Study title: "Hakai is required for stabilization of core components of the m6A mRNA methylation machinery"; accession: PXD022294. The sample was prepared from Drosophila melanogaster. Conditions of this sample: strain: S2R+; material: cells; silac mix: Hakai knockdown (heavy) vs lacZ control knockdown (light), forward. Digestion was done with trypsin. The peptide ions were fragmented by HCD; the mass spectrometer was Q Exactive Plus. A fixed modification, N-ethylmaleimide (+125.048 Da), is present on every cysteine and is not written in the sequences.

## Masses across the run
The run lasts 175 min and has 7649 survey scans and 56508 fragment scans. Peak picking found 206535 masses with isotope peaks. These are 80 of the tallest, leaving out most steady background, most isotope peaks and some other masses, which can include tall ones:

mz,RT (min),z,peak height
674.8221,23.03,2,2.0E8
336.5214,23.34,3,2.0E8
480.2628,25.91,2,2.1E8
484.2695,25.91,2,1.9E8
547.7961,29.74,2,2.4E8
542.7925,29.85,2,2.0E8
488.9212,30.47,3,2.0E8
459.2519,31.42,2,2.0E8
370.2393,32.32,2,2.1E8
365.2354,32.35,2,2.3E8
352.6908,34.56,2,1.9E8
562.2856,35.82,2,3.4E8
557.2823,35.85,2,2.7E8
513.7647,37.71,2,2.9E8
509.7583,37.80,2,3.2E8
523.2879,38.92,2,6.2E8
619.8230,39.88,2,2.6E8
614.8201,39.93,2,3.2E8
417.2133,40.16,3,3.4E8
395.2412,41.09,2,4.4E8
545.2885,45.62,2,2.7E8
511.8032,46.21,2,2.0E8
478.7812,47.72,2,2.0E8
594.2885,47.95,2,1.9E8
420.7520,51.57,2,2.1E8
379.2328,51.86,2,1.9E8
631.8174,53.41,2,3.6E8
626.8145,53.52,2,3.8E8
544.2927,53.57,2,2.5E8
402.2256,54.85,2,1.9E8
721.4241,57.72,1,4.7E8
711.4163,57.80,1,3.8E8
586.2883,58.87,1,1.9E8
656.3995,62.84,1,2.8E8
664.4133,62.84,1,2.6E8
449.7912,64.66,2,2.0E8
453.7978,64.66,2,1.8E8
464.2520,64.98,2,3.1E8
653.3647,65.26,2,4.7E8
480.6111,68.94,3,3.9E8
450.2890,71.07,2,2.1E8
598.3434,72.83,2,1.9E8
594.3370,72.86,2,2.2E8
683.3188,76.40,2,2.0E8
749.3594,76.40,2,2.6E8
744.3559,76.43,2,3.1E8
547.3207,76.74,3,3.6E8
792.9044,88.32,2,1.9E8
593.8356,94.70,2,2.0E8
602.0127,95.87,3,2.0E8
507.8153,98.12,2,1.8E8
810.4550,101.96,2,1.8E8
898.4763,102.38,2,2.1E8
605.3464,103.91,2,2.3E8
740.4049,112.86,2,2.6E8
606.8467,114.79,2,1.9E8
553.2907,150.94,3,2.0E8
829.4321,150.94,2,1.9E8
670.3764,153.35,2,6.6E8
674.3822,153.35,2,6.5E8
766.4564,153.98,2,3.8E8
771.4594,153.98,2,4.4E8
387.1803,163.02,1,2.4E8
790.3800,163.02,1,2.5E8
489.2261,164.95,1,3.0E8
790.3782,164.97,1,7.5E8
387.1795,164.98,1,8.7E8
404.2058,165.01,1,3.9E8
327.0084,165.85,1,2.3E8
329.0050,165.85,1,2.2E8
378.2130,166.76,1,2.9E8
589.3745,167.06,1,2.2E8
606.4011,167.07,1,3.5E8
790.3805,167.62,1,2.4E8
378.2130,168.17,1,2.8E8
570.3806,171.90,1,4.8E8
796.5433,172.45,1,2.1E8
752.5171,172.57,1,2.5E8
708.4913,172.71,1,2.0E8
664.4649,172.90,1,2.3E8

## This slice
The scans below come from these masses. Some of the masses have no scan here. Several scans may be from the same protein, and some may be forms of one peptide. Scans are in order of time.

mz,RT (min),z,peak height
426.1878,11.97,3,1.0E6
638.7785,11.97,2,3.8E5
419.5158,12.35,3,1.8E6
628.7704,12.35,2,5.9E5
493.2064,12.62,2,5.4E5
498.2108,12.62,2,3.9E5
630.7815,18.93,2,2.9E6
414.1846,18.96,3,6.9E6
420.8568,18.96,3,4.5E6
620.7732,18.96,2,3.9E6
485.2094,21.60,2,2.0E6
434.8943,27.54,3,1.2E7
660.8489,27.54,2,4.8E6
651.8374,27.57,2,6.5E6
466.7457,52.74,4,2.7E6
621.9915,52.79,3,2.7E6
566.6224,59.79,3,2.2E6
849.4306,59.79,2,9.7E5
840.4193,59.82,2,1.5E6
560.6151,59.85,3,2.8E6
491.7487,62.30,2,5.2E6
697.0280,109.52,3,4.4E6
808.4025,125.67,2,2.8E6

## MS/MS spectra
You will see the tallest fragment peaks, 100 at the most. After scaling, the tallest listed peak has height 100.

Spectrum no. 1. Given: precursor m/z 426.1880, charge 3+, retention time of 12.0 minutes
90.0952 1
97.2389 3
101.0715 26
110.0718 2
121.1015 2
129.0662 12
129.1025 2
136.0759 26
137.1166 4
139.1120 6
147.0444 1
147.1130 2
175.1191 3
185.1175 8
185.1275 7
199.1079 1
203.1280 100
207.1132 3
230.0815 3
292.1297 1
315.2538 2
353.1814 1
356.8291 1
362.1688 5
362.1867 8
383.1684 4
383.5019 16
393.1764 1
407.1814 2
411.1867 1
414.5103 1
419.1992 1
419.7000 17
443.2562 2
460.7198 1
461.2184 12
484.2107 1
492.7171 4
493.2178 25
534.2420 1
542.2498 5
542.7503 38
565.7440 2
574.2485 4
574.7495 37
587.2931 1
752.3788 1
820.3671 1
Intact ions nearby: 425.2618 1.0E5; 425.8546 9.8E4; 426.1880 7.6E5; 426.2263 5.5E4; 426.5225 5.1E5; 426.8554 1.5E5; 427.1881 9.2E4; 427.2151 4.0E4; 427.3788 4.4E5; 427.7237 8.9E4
Match: GAYM[+15.9949]DQER[+10.0083]DR[+10.0083], high, 98%
Source protein: Proline dehydrogenase 1, mitochondrial (slgA, Q04499)
Peak identities:
ion	m/z
a2	101.07
b2	129.07
imm. Y	136.08
y1	185.13
b3	292.13
y5-H2O^2	353.18
y5^2	362.19
y8^3	383.50
y9^3	407.18
y6-NH3^2	411.19
y6^2	419.70
y7-CH4SO^2	461.22
y7-H2O^2	484.21
y7^2	493.22
y8-CH4SO^2	542.75
y8-H2O^2	565.74
y8^2	574.75

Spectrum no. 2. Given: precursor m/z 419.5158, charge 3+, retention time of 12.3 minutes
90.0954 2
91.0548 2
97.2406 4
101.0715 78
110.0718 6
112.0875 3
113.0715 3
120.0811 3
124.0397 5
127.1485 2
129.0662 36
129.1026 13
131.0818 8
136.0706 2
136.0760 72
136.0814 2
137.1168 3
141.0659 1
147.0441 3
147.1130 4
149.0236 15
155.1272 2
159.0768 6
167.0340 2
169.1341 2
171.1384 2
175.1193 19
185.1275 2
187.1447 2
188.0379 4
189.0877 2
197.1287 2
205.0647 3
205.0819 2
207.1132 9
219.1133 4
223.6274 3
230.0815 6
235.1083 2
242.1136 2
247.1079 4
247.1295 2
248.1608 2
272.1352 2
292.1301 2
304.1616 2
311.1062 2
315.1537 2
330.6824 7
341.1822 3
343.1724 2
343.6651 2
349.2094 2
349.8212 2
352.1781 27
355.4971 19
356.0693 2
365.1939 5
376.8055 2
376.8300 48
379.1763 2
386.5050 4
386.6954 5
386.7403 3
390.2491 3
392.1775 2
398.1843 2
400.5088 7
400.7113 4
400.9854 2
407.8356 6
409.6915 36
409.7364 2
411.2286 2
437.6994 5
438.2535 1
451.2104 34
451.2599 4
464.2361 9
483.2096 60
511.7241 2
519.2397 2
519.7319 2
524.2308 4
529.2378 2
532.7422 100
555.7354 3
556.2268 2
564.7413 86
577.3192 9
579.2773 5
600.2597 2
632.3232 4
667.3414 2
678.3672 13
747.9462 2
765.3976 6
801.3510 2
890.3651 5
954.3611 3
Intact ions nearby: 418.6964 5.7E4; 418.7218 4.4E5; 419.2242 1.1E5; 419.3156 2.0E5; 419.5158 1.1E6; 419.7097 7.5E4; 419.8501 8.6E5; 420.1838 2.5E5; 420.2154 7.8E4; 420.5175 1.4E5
Compared with scan 1, this peptide measures about 20.02 Da lighter. The peaks in common include that scan's b2 and b3. Shifted by that mass, divided by the ion's charge: scan 1's y5^2 to 352.18, y6^2 to 409.69, y7^2 to 483.21, y8^2 to 564.74, y8^3 to 376.83.
Match: GAYM[+15.9949]DQERDR, high, 99%
Source protein: Proline dehydrogenase 1, mitochondrial (slgA, Q04499)
Peak identities:
ion	m/z
a2	101.07
imm. R-NH3	112.09
b2	129.07
imm. Y	136.08
y1	175.12
int(AY-CO)	207.11
y3^2	223.63
int(AY)	235.11
y2-H2O	272.14
b3	292.13
int(YM[+15.9949])	311.11
y5-H2O^2	343.17
y5-NH3^2	343.67
y5^2	352.18
y8^3	376.83
precursor-CH4SO^3	398.18
y9^3	400.51
y6^2	409.69
y7-CH4SO^2	451.21
y7^2	483.21
int(DQER)	529.24
y8-CH4SO^2	532.74
y8-H2O^2	555.74
y8-NH3^2	556.23
y8^2	564.74
y9^2	600.26
y6-NH3	801.35
Likely interfering peptide: ASTIDTTK/2 at m/z 418.72, with y1 147.11, b2 159.08, y2 248.16, y3 349.21, y4 464.24, y5 577.32, y6 678.37, y7 765.40

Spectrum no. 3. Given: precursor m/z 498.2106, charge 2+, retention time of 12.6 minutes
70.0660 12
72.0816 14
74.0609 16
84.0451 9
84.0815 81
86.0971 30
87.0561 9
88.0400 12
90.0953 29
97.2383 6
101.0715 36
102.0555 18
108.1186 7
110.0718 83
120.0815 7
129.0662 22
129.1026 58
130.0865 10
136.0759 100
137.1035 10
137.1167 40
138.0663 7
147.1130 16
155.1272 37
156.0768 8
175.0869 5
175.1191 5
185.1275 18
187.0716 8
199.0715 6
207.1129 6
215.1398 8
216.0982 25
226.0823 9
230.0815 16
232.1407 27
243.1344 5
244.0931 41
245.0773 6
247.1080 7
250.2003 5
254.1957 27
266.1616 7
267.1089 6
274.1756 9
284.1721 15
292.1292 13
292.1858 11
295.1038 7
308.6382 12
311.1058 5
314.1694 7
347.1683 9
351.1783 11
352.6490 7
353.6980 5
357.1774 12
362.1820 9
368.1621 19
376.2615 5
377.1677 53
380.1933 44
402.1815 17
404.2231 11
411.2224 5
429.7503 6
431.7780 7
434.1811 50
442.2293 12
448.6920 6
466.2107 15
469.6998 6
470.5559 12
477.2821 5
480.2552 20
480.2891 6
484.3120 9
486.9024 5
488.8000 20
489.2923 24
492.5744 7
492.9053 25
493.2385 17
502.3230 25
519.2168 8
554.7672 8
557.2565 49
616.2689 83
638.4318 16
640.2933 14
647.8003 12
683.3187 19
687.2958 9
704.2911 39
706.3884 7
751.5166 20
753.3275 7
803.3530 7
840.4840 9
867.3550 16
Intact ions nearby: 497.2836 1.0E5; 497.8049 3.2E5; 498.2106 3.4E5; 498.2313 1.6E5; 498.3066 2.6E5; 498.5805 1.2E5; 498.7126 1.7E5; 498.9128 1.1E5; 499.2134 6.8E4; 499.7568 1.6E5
Against scan 1, the neutral mass is about 281.14 Da lighter. Recurring here: scan 1's b2, b3 and y1. Shifted by that mass, divided by the ion's charge: that scan's y7^2 to 352.65 (y5^2 here), y8^2 to 434.18 (y6^2 here).
Match: GAYM[+15.9949]DQER[+10.0083], high, 99%
Source protein: Proline dehydrogenase 1, mitochondrial (slgA, Q04499)
Peak identities:
ion	m/z
imm. E-H2O	84.05
imm. D	88.04
a2	101.07
imm. E	102.06
b2	129.07
imm. Y	136.08
y1	185.13
b3	292.13
y2	314.17
y5^2	352.65
y6-CH4SO^2	402.18
y6^2	434.18
y3	442.23
precursor-CH4SO^2	466.21
y7^2	469.70
y4	557.26
y5-CH4SO	640.29
y5	704.29
y6-CH4SO	803.35
y6	867.36

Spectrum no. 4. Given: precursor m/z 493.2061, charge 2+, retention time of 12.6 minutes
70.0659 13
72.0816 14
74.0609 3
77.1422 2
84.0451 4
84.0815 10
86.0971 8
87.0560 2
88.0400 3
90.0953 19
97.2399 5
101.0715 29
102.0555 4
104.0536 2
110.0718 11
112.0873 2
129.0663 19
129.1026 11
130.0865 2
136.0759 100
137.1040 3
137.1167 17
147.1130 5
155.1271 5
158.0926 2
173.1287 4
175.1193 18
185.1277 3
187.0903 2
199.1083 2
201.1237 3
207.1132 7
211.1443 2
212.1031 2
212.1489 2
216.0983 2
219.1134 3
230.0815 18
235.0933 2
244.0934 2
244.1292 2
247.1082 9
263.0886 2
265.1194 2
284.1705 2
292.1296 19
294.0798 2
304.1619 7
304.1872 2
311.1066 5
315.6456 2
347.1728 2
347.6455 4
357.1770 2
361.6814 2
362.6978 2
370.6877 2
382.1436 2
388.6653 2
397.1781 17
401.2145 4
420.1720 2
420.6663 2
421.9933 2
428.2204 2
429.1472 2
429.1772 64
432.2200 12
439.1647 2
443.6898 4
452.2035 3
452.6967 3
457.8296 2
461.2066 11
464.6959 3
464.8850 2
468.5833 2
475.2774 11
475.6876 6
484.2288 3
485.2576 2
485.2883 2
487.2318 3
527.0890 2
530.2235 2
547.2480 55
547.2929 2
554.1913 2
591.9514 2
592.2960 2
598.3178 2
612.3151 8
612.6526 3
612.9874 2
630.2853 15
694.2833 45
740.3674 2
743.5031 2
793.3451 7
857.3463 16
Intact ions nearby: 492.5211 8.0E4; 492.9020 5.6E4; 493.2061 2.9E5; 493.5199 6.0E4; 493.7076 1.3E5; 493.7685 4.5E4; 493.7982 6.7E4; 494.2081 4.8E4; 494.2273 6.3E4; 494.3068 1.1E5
Compared with scan 3, this peptide measures about 10.01 Da lighter. Shared peaks include scan 3's b2 and b3. Moved by the same mass: that scan's y1 to 175.12, y2 to 304.16, y3 to 432.22, y4 to 547.25, y5 to 694.28.
Match: GAYM[+15.9949]DQER, high, 99%
Source protein: Proline dehydrogenase 1, mitochondrial (slgA, Q04499)
Peak identities:
ion	m/z
imm. E-H2O	84.05
imm. D	88.04
a2	101.07
imm. E	102.06
imm. M	104.05
imm. R-NH3	112.09
b2	129.07
imm. Y	136.08
y1-NH3	158.09
y1	175.12
int(DQ-CO)	216.10
int(DQ)	244.09
y4-H2O^2	265.12
b3	292.13
y2	304.16
int(YM[+15.9949])	311.11
y5-CH4SO^2	315.65
y5^2	347.65
int(AYM[+15.9949])	382.14
y6-CH4SO^2	397.18
y6-H2O^2	420.17
y6-NH3^2	420.67
y6^2	429.18
y3	432.22
b4	439.16
precursor-CH4SO^2	461.21
y7^2	464.70
y4-NH3	530.22
y4	547.25
b5	554.19
y5-CH4SO	630.29
y5	694.28
y6-CH4SO	793.35
y6	857.35

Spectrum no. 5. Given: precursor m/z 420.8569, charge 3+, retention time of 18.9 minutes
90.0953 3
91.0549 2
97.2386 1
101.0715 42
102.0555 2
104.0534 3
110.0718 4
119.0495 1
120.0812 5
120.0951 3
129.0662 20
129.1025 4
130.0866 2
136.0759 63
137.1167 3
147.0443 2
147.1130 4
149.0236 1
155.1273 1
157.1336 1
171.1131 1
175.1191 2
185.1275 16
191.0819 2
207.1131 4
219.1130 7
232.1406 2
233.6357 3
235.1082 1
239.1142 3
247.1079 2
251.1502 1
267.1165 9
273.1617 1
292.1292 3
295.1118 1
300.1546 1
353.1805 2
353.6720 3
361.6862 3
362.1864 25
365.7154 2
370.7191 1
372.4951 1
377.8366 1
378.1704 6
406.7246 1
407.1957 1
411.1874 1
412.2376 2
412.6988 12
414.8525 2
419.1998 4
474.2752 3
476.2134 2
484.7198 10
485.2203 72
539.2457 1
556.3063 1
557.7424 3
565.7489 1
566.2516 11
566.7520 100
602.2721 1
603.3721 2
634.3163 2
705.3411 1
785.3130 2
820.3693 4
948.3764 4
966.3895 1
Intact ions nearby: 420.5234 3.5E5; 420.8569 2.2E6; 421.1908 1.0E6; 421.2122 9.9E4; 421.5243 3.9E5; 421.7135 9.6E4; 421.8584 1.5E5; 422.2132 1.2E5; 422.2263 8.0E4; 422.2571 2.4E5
Against scan 1, the neutral mass is about 15.99 Da lighter. Recurring here: scan 1's b2, b3, y1 and y5^2. Shifted by that mass, divided by the ion's charge: scan 1's y7^2 to 485.22, y8^2 to 566.75, y8^3 to 378.17.
Match: GAYMDQER[+10.0083]DR[+10.0083], high, 99%
Source protein: Proline dehydrogenase 1, mitochondrial (slgA, Q04499)
Peak identities:
ion	m/z
a2	101.07
imm. E	102.06
imm. M	104.05
b2	129.07
imm. Y	136.08
y1	185.13
int(AY-CO)	207.11
y3^2	233.64
int(AY)	235.11
int(YM-CO)	267.12
b3	292.13
int(YM)	295.11
y2	300.15
y5-H2O^2	353.18
y5-NH3^2	353.67
y5^2	362.19
y8^3	378.17
y6-NH3^2	411.19
precursor-H2O^3	414.85
y7-H2O^2	476.21
y7^2	485.22
int(DQER[+10.0083])	539.25
y8-H2O^2	557.74
y8^2	566.75
y9^2	602.27

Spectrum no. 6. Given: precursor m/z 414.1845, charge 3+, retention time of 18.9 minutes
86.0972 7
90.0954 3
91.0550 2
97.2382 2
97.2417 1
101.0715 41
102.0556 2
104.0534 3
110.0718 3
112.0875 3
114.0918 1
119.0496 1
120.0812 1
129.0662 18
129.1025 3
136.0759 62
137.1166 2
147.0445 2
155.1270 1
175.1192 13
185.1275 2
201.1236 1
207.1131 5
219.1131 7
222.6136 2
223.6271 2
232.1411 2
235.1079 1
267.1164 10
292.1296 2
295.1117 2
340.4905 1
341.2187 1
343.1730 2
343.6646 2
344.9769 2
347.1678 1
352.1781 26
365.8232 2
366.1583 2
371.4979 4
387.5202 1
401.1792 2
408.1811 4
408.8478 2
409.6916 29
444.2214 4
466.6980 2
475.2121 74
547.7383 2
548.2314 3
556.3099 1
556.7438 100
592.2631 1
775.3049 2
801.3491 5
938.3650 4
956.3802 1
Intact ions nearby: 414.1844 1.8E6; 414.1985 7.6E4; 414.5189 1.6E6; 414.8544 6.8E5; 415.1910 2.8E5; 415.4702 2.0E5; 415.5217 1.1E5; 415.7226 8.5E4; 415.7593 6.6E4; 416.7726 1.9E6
Against scan 2, the neutral mass is about 15.99 Da lighter. The peaks in common include scan 2's b2, b3, y1, y3^2, y5^2 and y6^2. Moved by the same mass, divided by the ion's charge: scan 2's y7^2 to 475.21, y8^2 to 556.74, y8^3 to 371.50, y9^2 to 592.26.
Match: GAYMDQERDR, high, 99%
Source protein: Proline dehydrogenase 1, mitochondrial (slgA, Q04499)
Peak identities:
ion	m/z
a2	101.07
imm. E	102.06
imm. M	104.05
imm. R-NH3	112.09
b2	129.07
imm. Y	136.08
y1	175.12
int(AY-CO)	207.11
y3^2	223.63
int(AY)	235.11
int(YM-CO)	267.12
b3	292.13
int(YM)	295.11
y5-H2O^2	343.17
y5-NH3^2	343.66
y5^2	352.18
y8^3	371.50
y6-NH3^2	401.18
precursor-H2O^3	408.18
y6^2	409.69
y7-NH3^2	466.70
y7^2	475.21
y8-H2O^2	547.74
y8-NH3^2	548.23
y8^2	556.74
y9^2	592.26
y6-NH3	801.35

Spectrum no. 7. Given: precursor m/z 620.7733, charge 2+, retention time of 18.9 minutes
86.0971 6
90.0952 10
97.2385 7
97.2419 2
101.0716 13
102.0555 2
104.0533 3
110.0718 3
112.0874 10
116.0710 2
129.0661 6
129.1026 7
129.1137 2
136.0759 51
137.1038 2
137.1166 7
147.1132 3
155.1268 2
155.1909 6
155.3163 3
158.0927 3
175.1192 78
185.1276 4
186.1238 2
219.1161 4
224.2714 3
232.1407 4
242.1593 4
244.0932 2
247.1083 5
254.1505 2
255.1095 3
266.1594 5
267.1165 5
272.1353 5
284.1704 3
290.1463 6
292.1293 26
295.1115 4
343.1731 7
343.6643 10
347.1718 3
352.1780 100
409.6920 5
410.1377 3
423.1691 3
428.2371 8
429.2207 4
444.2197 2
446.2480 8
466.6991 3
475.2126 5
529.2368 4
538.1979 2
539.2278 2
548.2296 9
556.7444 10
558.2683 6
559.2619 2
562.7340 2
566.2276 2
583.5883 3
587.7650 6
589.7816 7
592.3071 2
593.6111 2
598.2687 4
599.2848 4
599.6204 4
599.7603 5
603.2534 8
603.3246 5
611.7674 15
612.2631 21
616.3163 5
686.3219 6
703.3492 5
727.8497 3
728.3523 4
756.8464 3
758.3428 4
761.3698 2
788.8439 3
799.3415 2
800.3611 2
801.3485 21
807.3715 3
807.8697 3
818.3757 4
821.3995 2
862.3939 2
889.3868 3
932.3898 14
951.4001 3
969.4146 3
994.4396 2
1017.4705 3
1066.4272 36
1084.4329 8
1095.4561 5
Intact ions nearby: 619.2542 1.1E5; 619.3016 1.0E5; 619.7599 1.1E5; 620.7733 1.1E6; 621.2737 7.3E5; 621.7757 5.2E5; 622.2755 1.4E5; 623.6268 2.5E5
The same neutral mass as scan 6, at another charge and at about the same time. Recurring here: scan 6's b2, b3, y1, y5^2, y6^2, y7^2 and y8^2.
Match: GAYMDQERDR, high, 99%
Source protein: Proline dehydrogenase 1, mitochondrial (slgA, Q04499)
Peak identities:
ion	m/z
a2	101.07
imm. E	102.06
imm. M	104.05
imm. R-NH3	112.09
b2	129.07
imm. R	129.11
imm. Y	136.08
y1-NH3	158.09
y1	175.12
int(DQ)	244.09
int(YM-CO)	267.12
y2-H2O	272.14
y2	290.15
b3	292.13
int(YM)	295.11
y5-H2O^2	343.17
y5-NH3^2	343.66
y5^2	352.18
y6^2	409.69
int(YMD)	410.14
b4	423.17
y3-H2O	428.24
y3-NH3	429.22
y3	446.25
y7-NH3^2	466.70
y7^2	475.21
int(DQER)	529.24
b5	538.20
y8-NH3^2	548.23
y8^2	556.74
y4-NH3	558.27
precursor-H2O^2	611.77
precursor-NH3^2	612.26
y5-NH3	686.32
y5	703.35
y6-H2O	800.36
y6-NH3	801.35
y6	818.38
y7-NH3	932.39
b8	951.40
b9	1066.43
y8-NH3	1095.46

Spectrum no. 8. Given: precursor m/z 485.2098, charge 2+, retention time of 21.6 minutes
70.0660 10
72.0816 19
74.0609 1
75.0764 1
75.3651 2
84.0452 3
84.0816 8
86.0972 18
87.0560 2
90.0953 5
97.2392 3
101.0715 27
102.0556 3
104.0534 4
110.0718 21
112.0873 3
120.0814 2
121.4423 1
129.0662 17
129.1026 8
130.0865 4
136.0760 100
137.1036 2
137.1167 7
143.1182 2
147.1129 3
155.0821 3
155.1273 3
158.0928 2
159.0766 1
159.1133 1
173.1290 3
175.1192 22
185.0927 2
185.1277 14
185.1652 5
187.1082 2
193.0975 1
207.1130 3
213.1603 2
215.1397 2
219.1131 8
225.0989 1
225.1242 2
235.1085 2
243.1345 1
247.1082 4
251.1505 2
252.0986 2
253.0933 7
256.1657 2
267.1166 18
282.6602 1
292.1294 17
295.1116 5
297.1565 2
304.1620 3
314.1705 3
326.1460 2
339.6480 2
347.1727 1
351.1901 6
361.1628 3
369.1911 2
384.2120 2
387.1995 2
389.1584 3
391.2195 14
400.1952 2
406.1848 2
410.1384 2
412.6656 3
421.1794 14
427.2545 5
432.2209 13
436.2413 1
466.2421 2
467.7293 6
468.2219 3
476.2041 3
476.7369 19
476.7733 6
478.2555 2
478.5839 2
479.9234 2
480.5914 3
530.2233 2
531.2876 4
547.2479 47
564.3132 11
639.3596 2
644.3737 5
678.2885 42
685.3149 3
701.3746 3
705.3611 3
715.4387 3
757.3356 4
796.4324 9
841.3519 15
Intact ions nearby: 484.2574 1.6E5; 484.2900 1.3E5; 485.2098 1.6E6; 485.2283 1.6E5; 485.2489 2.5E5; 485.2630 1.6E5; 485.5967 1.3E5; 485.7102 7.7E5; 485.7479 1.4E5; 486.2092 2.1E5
Against scan 4, this peptide measures about 15.99 Da lighter. Recurring here: that scan's b2, b3, y1, y2, y3 and y4. Moved by the same mass, divided by the ion's charge: that scan's y5 to 678.29, y5^2 to 339.65, y6 to 841.35, y6^2 to 421.18.
Match: GAYMDQER, high, 99%
Source protein: Proline dehydrogenase 1, mitochondrial (slgA, Q04499)
Peak identities:
ion	m/z
imm. E-H2O	84.05
a2	101.07
imm. E	102.06
imm. M	104.05
imm. R-NH3	112.09
b2	129.07
imm. Y	136.08
y1-NH3	158.09
y1	175.12
int(AY-CO)	207.11
int(AY)	235.11
int(YM-CO)	267.12
b3	292.13
int(YM)	295.11
y2	304.16
y5^2	339.65
int(YMD)	410.14
y6-NH3^2	412.67
y6^2	421.18
y3	432.22
precursor-H2O^2	476.20
y4-NH3	530.22
y4	547.25
y5	678.29
y6	841.35

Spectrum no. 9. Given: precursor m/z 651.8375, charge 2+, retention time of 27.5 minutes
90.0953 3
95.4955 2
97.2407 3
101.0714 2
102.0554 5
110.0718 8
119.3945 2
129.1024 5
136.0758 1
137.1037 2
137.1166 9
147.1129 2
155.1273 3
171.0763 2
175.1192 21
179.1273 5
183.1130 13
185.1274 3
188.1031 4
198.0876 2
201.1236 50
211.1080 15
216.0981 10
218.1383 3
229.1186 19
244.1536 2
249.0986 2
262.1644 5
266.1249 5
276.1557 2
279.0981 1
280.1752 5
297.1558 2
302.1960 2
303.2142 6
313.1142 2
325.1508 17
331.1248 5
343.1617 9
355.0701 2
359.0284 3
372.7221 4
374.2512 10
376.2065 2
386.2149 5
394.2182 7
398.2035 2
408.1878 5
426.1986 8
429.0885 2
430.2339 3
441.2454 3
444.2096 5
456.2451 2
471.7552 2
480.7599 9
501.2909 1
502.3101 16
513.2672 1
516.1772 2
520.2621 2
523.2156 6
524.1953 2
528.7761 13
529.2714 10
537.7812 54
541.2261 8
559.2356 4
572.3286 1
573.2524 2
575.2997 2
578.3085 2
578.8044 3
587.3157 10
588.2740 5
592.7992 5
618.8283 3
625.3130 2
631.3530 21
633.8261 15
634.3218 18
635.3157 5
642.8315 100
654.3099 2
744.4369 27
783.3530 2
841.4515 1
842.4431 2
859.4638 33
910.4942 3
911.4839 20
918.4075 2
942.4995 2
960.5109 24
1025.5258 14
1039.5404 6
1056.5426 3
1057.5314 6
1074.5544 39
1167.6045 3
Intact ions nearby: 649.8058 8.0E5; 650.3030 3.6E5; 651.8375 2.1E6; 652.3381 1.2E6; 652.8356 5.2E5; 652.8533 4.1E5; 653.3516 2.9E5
Match: EVNTDLEQAKR, high, 99%
Source protein: Proline dehydrogenase 1, mitochondrial (slgA, Q04499)
Peak identities:
ion	m/z
imm. Q	101.07
a1	102.06
y1	175.12
int(NT-CO)	188.10
int(NT-H2O)	198.09
a2	201.12
b2-H2O	211.11
int(NT)	216.10
b2	229.12
y2	303.21
int(NTD-H2O)	313.11
b3-H2O	325.15
int(NTD)	331.12
b3	343.16
y6^2	372.72
y3	374.25
b4-H2O	426.20
y7^2	430.23
b4	444.21
y8-H2O^2	471.76
y8^2	480.76
y4	502.31
y9-H2O^2	528.78
y9-NH3^2	529.27
y9^2	537.78
b5-H2O	541.23
b5	559.24
y10-H2O^2	578.31
y10-NH3^2	578.80
y10^2	587.32
y5	631.35
precursor-H2O^2	642.83
b6-H2O	654.31
y6	744.44
b7-H2O	783.35
y7-H2O	841.45
y7-NH3	842.44
y7	859.46
y8-H2O	942.50
y8	960.51
y9-H2O	1056.54
y9-NH3	1057.53
y9	1074.55

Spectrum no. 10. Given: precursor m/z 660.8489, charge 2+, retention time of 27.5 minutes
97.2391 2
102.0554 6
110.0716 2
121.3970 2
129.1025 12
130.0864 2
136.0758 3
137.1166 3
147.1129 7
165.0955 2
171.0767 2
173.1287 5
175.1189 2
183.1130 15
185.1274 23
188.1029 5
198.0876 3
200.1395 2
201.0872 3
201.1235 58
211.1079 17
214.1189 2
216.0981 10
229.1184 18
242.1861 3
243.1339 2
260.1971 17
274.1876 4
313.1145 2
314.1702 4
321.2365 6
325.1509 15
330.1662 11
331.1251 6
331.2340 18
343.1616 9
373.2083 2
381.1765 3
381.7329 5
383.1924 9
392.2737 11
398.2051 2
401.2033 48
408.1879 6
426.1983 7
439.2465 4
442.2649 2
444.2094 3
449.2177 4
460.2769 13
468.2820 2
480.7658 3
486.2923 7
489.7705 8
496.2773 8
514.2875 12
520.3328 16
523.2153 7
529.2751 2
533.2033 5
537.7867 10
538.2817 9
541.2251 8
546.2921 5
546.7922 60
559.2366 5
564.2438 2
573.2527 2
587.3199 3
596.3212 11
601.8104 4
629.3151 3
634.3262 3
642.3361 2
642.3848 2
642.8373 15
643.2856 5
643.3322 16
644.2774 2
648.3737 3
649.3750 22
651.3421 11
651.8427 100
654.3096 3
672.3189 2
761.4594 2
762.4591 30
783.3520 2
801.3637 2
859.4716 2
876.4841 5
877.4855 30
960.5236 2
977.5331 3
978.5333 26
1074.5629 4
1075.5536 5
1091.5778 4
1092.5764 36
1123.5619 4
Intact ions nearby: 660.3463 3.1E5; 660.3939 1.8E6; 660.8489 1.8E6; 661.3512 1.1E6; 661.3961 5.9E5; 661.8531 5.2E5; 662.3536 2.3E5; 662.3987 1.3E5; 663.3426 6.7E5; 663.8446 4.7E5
Compared with scan 9, this peptide measures about 18.02 Da heavier. The peaks in common include that scan's b2, b3, b4 and b5. Shifted by that mass: scan 9's y2 to 321.24, y3 to 392.27, y4 to 520.33, y5 to 649.38, y6 to 762.46.
Match: EVNTDLEQAK[+8.0142]R[+10.0083], high, 99%
Source protein: Proline dehydrogenase 1, mitochondrial (slgA, Q04499)
Peak identities:
ion	m/z
a1	102.06
y1	185.13
int(NT-CO)	188.10
int(NT-H2O)	198.09
a2	201.12
b2-H2O	211.11
int(VN)	214.12
int(NT)	216.10
b2	229.12
int(LE)	243.13
int(NTD-H2O)	313.11
y2	321.24
b3-H2O	325.15
int(TDL)	330.17
int(NTD)	331.13
b3	343.16
y6^2	381.73
y3	392.27
b4-H2O	426.20
y7^2	439.25
b4	444.21
y8-H2O^2	480.77
y8^2	489.77
y4	520.33
y9-H2O^2	537.79
y9-NH3^2	538.28
b5-H2O	541.23
y9^2	546.79
b5	559.24
y10-H2O^2	587.32
y10^2	596.32
y5	649.38
precursor-H2O^2	651.84
b6-H2O	654.31
b6	672.32
y6	762.46
b7-H2O	783.35
b7	801.36
y7-H2O	859.47
y7	877.49
y8-H2O	960.52
y8	978.53
y9-H2O	1074.56
y9-NH3	1075.55
y9	1092.58

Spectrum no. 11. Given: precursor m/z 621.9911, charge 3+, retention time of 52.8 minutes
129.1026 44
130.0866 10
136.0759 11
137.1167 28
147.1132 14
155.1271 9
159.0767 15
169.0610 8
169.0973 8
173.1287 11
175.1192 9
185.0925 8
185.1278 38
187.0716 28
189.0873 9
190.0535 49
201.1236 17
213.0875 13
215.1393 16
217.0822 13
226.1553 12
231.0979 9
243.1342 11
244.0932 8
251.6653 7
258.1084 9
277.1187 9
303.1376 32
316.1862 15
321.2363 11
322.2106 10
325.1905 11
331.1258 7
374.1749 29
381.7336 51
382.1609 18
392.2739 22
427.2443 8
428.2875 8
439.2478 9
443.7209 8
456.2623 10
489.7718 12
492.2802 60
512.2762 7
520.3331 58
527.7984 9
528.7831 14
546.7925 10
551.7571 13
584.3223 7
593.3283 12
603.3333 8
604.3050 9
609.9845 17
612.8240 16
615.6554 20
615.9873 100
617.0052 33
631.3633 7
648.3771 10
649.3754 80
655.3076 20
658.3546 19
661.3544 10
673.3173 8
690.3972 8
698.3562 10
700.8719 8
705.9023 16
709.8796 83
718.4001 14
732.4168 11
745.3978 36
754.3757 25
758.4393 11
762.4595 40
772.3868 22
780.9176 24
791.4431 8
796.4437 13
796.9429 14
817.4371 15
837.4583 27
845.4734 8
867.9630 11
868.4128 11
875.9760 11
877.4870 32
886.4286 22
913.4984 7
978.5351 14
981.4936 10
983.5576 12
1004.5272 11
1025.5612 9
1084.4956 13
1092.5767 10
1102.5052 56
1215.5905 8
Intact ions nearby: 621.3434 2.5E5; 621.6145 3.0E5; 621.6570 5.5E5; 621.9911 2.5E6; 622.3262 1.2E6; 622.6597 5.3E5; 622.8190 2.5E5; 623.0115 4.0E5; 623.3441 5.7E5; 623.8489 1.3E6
Against scan 10, this peptide measures about 543.27 Da heavier. The peaks in common include scan 10's y6, y6^2, y7, y7^2, y8, y8^2, y9 and y9^2. Moved by the same mass, divided by the ion's charge: scan 10's b2 to 772.39 (b6 here), b3 to 886.43 (b7 here), b5 to 1102.51 (b9 here), b6 to 1215.59 (b10 here), y10^2 to 867.96 (y14^2 here).
Match: ETFR[+10.0083]EVNTDLEQAK[+8.0142]R[+10.0083], high, 99%
Source protein: Proline dehydrogenase 1, mitochondrial (slgA, Q04499)
Peak identities:
ion	m/z
y1	185.13
int(TD-CO)	189.09
b2-H2O	213.09
int(LE-CO)	215.14
int(TD)	217.08
b2	231.10
int(LE)	243.13
int(EQ)	258.11
y5-H2O^2	316.19
y2	321.24
y5^2	325.19
int(NTD)	331.13
y6^2	381.73
y3	392.27
y7^2	439.25
b7^2	443.72
y8^2	489.77
y4	520.33
y9^2	546.79
b9^2	551.76
precursor-H2O^3	615.99
y5-H2O	631.36
y5	649.38
b5-H2O	655.31
b5	673.32
b6-H2O	754.38
y6	762.46
b6	772.39
y13^2	817.44
y14^2	867.96
b7-H2O	868.41
y7	877.49
b7	886.43
y8	978.54
b9-H2O	1084.50
y9	1092.58
b9	1102.51
b10	1215.59

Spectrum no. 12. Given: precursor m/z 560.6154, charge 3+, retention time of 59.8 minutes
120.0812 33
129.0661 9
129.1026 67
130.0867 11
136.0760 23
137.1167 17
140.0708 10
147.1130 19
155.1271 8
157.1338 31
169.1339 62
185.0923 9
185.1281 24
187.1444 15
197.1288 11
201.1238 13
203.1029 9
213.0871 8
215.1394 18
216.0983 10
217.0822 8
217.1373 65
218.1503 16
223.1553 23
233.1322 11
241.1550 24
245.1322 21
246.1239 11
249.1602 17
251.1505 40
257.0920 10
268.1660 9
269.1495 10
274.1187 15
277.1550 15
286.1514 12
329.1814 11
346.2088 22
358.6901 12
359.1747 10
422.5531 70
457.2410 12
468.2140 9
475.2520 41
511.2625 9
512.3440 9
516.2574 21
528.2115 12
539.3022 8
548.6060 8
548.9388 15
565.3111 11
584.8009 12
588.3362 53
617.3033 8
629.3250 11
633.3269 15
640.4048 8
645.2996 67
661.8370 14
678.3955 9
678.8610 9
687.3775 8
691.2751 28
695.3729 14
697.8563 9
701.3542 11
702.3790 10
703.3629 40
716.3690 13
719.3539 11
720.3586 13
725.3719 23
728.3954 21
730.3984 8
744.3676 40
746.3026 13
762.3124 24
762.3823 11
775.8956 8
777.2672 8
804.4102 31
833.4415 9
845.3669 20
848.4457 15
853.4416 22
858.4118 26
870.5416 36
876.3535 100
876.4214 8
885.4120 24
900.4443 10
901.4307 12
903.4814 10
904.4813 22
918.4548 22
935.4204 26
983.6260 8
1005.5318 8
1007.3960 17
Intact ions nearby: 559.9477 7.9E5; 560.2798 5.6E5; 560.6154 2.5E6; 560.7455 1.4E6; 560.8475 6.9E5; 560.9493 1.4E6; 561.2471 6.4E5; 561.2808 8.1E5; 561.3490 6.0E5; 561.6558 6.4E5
Match: ETFREVNTDLEQAK, high, 99%
Source protein: Proline dehydrogenase 1, mitochondrial (slgA, Q04499)
Peak identities:
ion	m/z
imm. F	120.08
y1-H2O	129.10
y1-NH3	130.09
y1	147.11
y2-NH3	201.12
a2	203.10
b2-H2O	213.09
y2	218.15
y3-NH3	329.18
y3	346.21
y4-H2O	457.24
y4	475.25
b4-H2O	516.26
y5	588.34
b5-H2O	645.30
y6	703.36
y12-H2O^2	716.37
y12^2	725.37
b6-H2O	744.37
b6	762.38
y13^2	775.90
y7	804.41
b7-H2O	858.41
b7	876.42
y8-H2O	900.44
y8-NH3	901.43
y8	918.45

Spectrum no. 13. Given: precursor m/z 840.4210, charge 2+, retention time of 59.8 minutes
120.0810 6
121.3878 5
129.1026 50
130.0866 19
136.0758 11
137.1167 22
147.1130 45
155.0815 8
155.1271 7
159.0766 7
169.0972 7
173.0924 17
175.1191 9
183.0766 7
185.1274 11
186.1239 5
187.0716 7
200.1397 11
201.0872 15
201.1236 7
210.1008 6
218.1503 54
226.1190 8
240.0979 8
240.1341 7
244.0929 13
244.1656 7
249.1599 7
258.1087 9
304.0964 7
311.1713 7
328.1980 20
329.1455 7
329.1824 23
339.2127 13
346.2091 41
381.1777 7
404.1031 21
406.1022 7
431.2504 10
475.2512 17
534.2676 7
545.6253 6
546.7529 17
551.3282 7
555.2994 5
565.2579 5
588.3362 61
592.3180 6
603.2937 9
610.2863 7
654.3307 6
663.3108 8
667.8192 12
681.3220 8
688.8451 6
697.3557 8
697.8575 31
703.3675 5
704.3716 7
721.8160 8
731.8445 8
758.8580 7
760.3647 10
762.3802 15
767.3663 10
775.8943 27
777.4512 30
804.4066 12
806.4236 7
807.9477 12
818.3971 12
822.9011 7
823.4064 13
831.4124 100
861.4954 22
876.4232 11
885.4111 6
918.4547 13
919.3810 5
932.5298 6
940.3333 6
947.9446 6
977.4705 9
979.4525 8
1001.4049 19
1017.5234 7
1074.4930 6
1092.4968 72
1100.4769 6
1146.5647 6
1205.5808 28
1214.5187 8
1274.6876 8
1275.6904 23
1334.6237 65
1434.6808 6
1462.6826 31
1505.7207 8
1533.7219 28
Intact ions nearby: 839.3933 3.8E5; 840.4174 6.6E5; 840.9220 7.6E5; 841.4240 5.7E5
The same neutral mass as scan 12, at another charge and at about the same time. The peaks in common include that scan's y2, y3, y4, y5, y6, y7, y8 and y13^2.
Match: ETFREVNTDLEQAK, high, 99%
Source protein: Proline dehydrogenase 1, mitochondrial (slgA, Q04499)
Peak identities:
ion	m/z
imm. F	120.08
y1-H2O	129.10
y1-NH3	130.09
y1	147.11
y2-H2O	200.14
y2-NH3	201.12
y2	218.15
int(EQ-H2O)	240.10
int(EQ)	258.11
y3-H2O	328.20
int(EQA)	329.15
y3-NH3	329.18
y3	346.21
y4	475.25
b4	534.27
b9^2	546.75
y5	588.34
b10^2	603.29
b5	663.31
b11^2	667.82
y6	703.37
b12^2	731.84
b13-NH3^2	758.86
b6	762.38
b13^2	767.37
y13^2	775.89
y7	804.41
precursor-H2O^2	831.41
b7	876.42
y8	918.45
b8	977.47
y9	1017.52
b9-H2O	1074.49
b9	1092.50
y10	1146.56
b10	1205.58
b11	1334.62
a12	1434.68
b12	1462.68
a13	1505.72
b13	1533.72

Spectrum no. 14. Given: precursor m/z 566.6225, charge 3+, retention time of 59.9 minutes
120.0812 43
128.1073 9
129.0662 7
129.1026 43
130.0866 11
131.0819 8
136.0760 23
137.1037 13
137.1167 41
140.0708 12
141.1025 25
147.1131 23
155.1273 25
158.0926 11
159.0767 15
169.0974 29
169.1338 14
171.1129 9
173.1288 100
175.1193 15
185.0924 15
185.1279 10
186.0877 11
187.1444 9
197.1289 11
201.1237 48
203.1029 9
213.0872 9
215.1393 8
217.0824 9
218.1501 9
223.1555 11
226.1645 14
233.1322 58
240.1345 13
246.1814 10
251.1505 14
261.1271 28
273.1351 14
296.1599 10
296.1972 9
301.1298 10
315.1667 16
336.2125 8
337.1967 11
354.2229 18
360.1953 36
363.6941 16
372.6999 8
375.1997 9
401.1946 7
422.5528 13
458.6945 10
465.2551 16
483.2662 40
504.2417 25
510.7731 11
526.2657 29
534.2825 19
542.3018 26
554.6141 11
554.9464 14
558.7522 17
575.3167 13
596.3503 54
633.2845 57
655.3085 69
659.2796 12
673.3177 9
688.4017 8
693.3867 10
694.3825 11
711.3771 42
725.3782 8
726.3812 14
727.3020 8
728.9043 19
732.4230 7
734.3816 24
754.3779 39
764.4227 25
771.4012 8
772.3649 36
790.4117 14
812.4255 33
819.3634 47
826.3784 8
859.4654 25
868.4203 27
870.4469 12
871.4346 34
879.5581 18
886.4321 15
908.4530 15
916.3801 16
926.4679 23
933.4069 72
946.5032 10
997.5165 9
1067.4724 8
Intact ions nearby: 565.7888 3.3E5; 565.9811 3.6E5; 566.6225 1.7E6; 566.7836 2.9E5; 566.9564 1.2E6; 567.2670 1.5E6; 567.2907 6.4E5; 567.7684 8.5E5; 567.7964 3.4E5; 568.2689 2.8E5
Against scan 11, this peptide measures about 166.11 Da lighter. Shared peaks include that scan's b5 and b7. Shifted by that mass: that scan's y2 to 155.13 (y1 here), y3 to 226.16 (y2 here), y4 to 354.22 (y3 here), y5 to 483.27 (y4 here), y6 to 596.35 (y5 here).
Match: ETFR[+10.0083]EVNTDLEQAK[+8.0142], high, 99%
Source protein: Proline dehydrogenase 1, mitochondrial (slgA, Q04499)
Peak identities:
ion	m/z
imm. F	120.08
y1-H2O	137.12
y1	155.13
a2	203.10
b2-H2O	213.09
y2	226.16
y4-H2O^2	233.13
int(VNT)	315.17
y3-H2O	336.21
y3-NH3	337.20
y3	354.22
y4-H2O	465.26
y4	483.27
b4-H2O	526.27
y5	596.35
b5-H2O	655.31
b5	673.32
y6	711.38
y12-H2O^2	725.38
y12^2	734.38
b6-H2O	754.38
b13^2	772.36
y7	812.43
b7-H2O	868.42
b7	886.43
y8-H2O	908.45
y8	926.47

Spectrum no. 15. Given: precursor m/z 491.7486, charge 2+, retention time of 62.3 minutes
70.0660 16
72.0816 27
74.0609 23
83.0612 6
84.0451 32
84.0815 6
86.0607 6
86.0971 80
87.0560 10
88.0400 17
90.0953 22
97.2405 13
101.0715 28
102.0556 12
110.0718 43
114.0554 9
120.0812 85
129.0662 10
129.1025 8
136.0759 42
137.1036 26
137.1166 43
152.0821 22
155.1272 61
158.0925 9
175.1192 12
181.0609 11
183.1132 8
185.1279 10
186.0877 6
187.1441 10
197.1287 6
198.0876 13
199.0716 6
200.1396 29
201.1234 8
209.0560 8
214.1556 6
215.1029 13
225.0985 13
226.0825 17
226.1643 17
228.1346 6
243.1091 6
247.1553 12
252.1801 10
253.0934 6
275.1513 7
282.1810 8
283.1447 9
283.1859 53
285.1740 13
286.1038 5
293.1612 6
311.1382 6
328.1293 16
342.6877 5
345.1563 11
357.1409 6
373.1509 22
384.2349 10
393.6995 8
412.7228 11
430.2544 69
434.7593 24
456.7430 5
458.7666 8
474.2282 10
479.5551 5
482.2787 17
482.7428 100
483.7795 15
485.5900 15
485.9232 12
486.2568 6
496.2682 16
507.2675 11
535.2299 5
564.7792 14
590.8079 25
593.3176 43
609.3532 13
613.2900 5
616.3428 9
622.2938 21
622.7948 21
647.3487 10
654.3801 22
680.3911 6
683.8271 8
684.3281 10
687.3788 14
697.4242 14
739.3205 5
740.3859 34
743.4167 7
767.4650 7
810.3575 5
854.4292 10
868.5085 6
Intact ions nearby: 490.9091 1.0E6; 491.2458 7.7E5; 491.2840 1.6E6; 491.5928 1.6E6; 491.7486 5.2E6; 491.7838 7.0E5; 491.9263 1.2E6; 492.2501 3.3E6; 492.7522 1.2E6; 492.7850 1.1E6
Match: QNFYFGAK[+8.0142], high, 99%
Source protein: Proline dehydrogenase 1, mitochondrial (slgA, Q04499)
Peak identities:
ion	m/z
imm. Q-NH3	84.05
imm. N	87.06
a1	101.07
imm. F	120.08
imm. Y	136.08
y1-H2O	137.12
y1	155.13
b2-H2O	225.10
b2-NH3	226.08
y2	226.16
b2	243.11
y3	283.19
b3-NH3	373.15
y4	430.25
precursor-H2O^2	482.74
b4-H2O	535.23
y5	593.32
b6-H2O	739.32
y6	740.39
b7-H2O	810.36
y7	854.43

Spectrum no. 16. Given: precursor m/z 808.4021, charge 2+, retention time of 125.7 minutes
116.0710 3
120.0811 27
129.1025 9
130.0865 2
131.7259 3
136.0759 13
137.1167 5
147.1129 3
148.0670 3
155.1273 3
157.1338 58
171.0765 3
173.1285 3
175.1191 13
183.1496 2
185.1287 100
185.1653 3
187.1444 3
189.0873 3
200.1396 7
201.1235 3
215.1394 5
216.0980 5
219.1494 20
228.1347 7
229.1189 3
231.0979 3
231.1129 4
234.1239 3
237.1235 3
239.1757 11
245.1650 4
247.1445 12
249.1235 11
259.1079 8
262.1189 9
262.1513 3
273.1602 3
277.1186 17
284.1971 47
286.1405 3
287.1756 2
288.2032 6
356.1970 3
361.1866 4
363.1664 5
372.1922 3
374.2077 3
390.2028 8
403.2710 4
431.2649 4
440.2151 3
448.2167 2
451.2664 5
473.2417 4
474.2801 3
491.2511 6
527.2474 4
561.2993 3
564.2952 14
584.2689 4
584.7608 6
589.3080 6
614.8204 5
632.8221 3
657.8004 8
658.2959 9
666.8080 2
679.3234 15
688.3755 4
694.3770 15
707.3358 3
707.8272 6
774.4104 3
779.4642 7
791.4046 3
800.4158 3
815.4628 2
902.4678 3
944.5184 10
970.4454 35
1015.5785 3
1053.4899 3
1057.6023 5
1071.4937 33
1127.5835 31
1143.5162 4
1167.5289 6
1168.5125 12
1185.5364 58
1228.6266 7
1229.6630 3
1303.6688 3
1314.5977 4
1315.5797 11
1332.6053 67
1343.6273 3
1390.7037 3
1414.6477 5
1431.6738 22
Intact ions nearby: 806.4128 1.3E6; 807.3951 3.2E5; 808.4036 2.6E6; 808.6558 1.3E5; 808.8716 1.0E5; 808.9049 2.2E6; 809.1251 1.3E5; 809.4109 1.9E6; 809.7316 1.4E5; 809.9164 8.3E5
Match: AIVFNTYQCYLR, high, 99%
Source protein: Proline dehydrogenase 1, mitochondrial (slgA, Q04499)
Peak identities:
ion	m/z
imm. F	120.08
imm. Y	136.08
a2	157.13
y1	175.12
b2	185.13
int(NT)	216.10
int(VF-CO)	219.15
int(FN-CO)	234.12
int(VF)	247.14
int(FN)	262.12
b3	284.20
y2	288.20
int(VFN)	361.19
int(FNT)	363.17
a4	403.27
b4	431.26
y3	451.27
y7-H2O^2	527.25
y8-H2O^2	584.27
y8-NH3^2	584.76
y9-H2O^2	657.80
y9-NH3^2	658.30
y9^2	666.81
y4	679.32
y10-H2O^2	707.34
y10-NH3^2	707.83
b7-H2O	791.40
y6	970.45
y7-H2O	1053.49
y7	1071.49
y8-H2O	1167.53
y8-NH3	1168.51
y8	1185.54
y9-H2O	1314.60
y9-NH3	1315.58
y9	1332.61
y10-NH3	1414.65
y10	1431.67

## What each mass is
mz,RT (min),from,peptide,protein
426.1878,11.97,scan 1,GAYM[+15.9949]DQER[+10.0083]DR[+10.0083],slgA
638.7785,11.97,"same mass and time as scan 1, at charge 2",GAYM[+15.9949]DQER[+10.0083]DR[+10.0083],slgA
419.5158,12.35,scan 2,GAYM[+15.9949]DQERDR,slgA
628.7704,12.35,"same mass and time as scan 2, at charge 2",GAYM[+15.9949]DQERDR,slgA
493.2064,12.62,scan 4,GAYM[+15.9949]DQER,slgA
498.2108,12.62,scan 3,GAYM[+15.9949]DQER[+10.0083],slgA
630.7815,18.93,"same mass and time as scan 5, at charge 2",GAYMDQER[+10.0083]DR[+10.0083],slgA
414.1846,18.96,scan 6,GAYMDQERDR,slgA
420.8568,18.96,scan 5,GAYMDQER[+10.0083]DR[+10.0083],slgA
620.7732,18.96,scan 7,GAYMDQERDR,slgA
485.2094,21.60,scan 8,GAYMDQER,slgA
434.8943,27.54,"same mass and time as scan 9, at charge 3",EVNTDLEQAKR,slgA
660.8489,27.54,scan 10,EVNTDLEQAK[+8.0142]R[+10.0083],slgA
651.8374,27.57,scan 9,EVNTDLEQAKR,slgA
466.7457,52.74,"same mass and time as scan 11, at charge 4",ETFR[+10.0083]EVNTDLEQAK[+8.0142]R[+10.0083],slgA
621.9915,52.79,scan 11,ETFR[+10.0083]EVNTDLEQAK[+8.0142]R[+10.0083],slgA
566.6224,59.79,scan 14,ETFR[+10.0083]EVNTDLEQAK[+8.0142],slgA
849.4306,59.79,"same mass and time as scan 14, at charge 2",ETFR[+10.0083]EVNTDLEQAK[+8.0142],slgA
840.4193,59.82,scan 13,ETFREVNTDLEQAK,slgA
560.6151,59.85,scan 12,ETFREVNTDLEQAK,slgA
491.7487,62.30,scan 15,QNFYFGAK[+8.0142],slgA
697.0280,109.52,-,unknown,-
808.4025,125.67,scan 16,AIVFNTYQCYLR,slgA

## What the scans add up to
- Scans 1, 2, 3, 4, 5, 6, 7, 8, 9, 10, 11, 12, 13, 14, 15 and 16: 7 peptides of Proline dehydrogenase 1, mitochondrial (slgA, Q04499). These scans cover residues 474-508 and 512-521 of its 681 residues.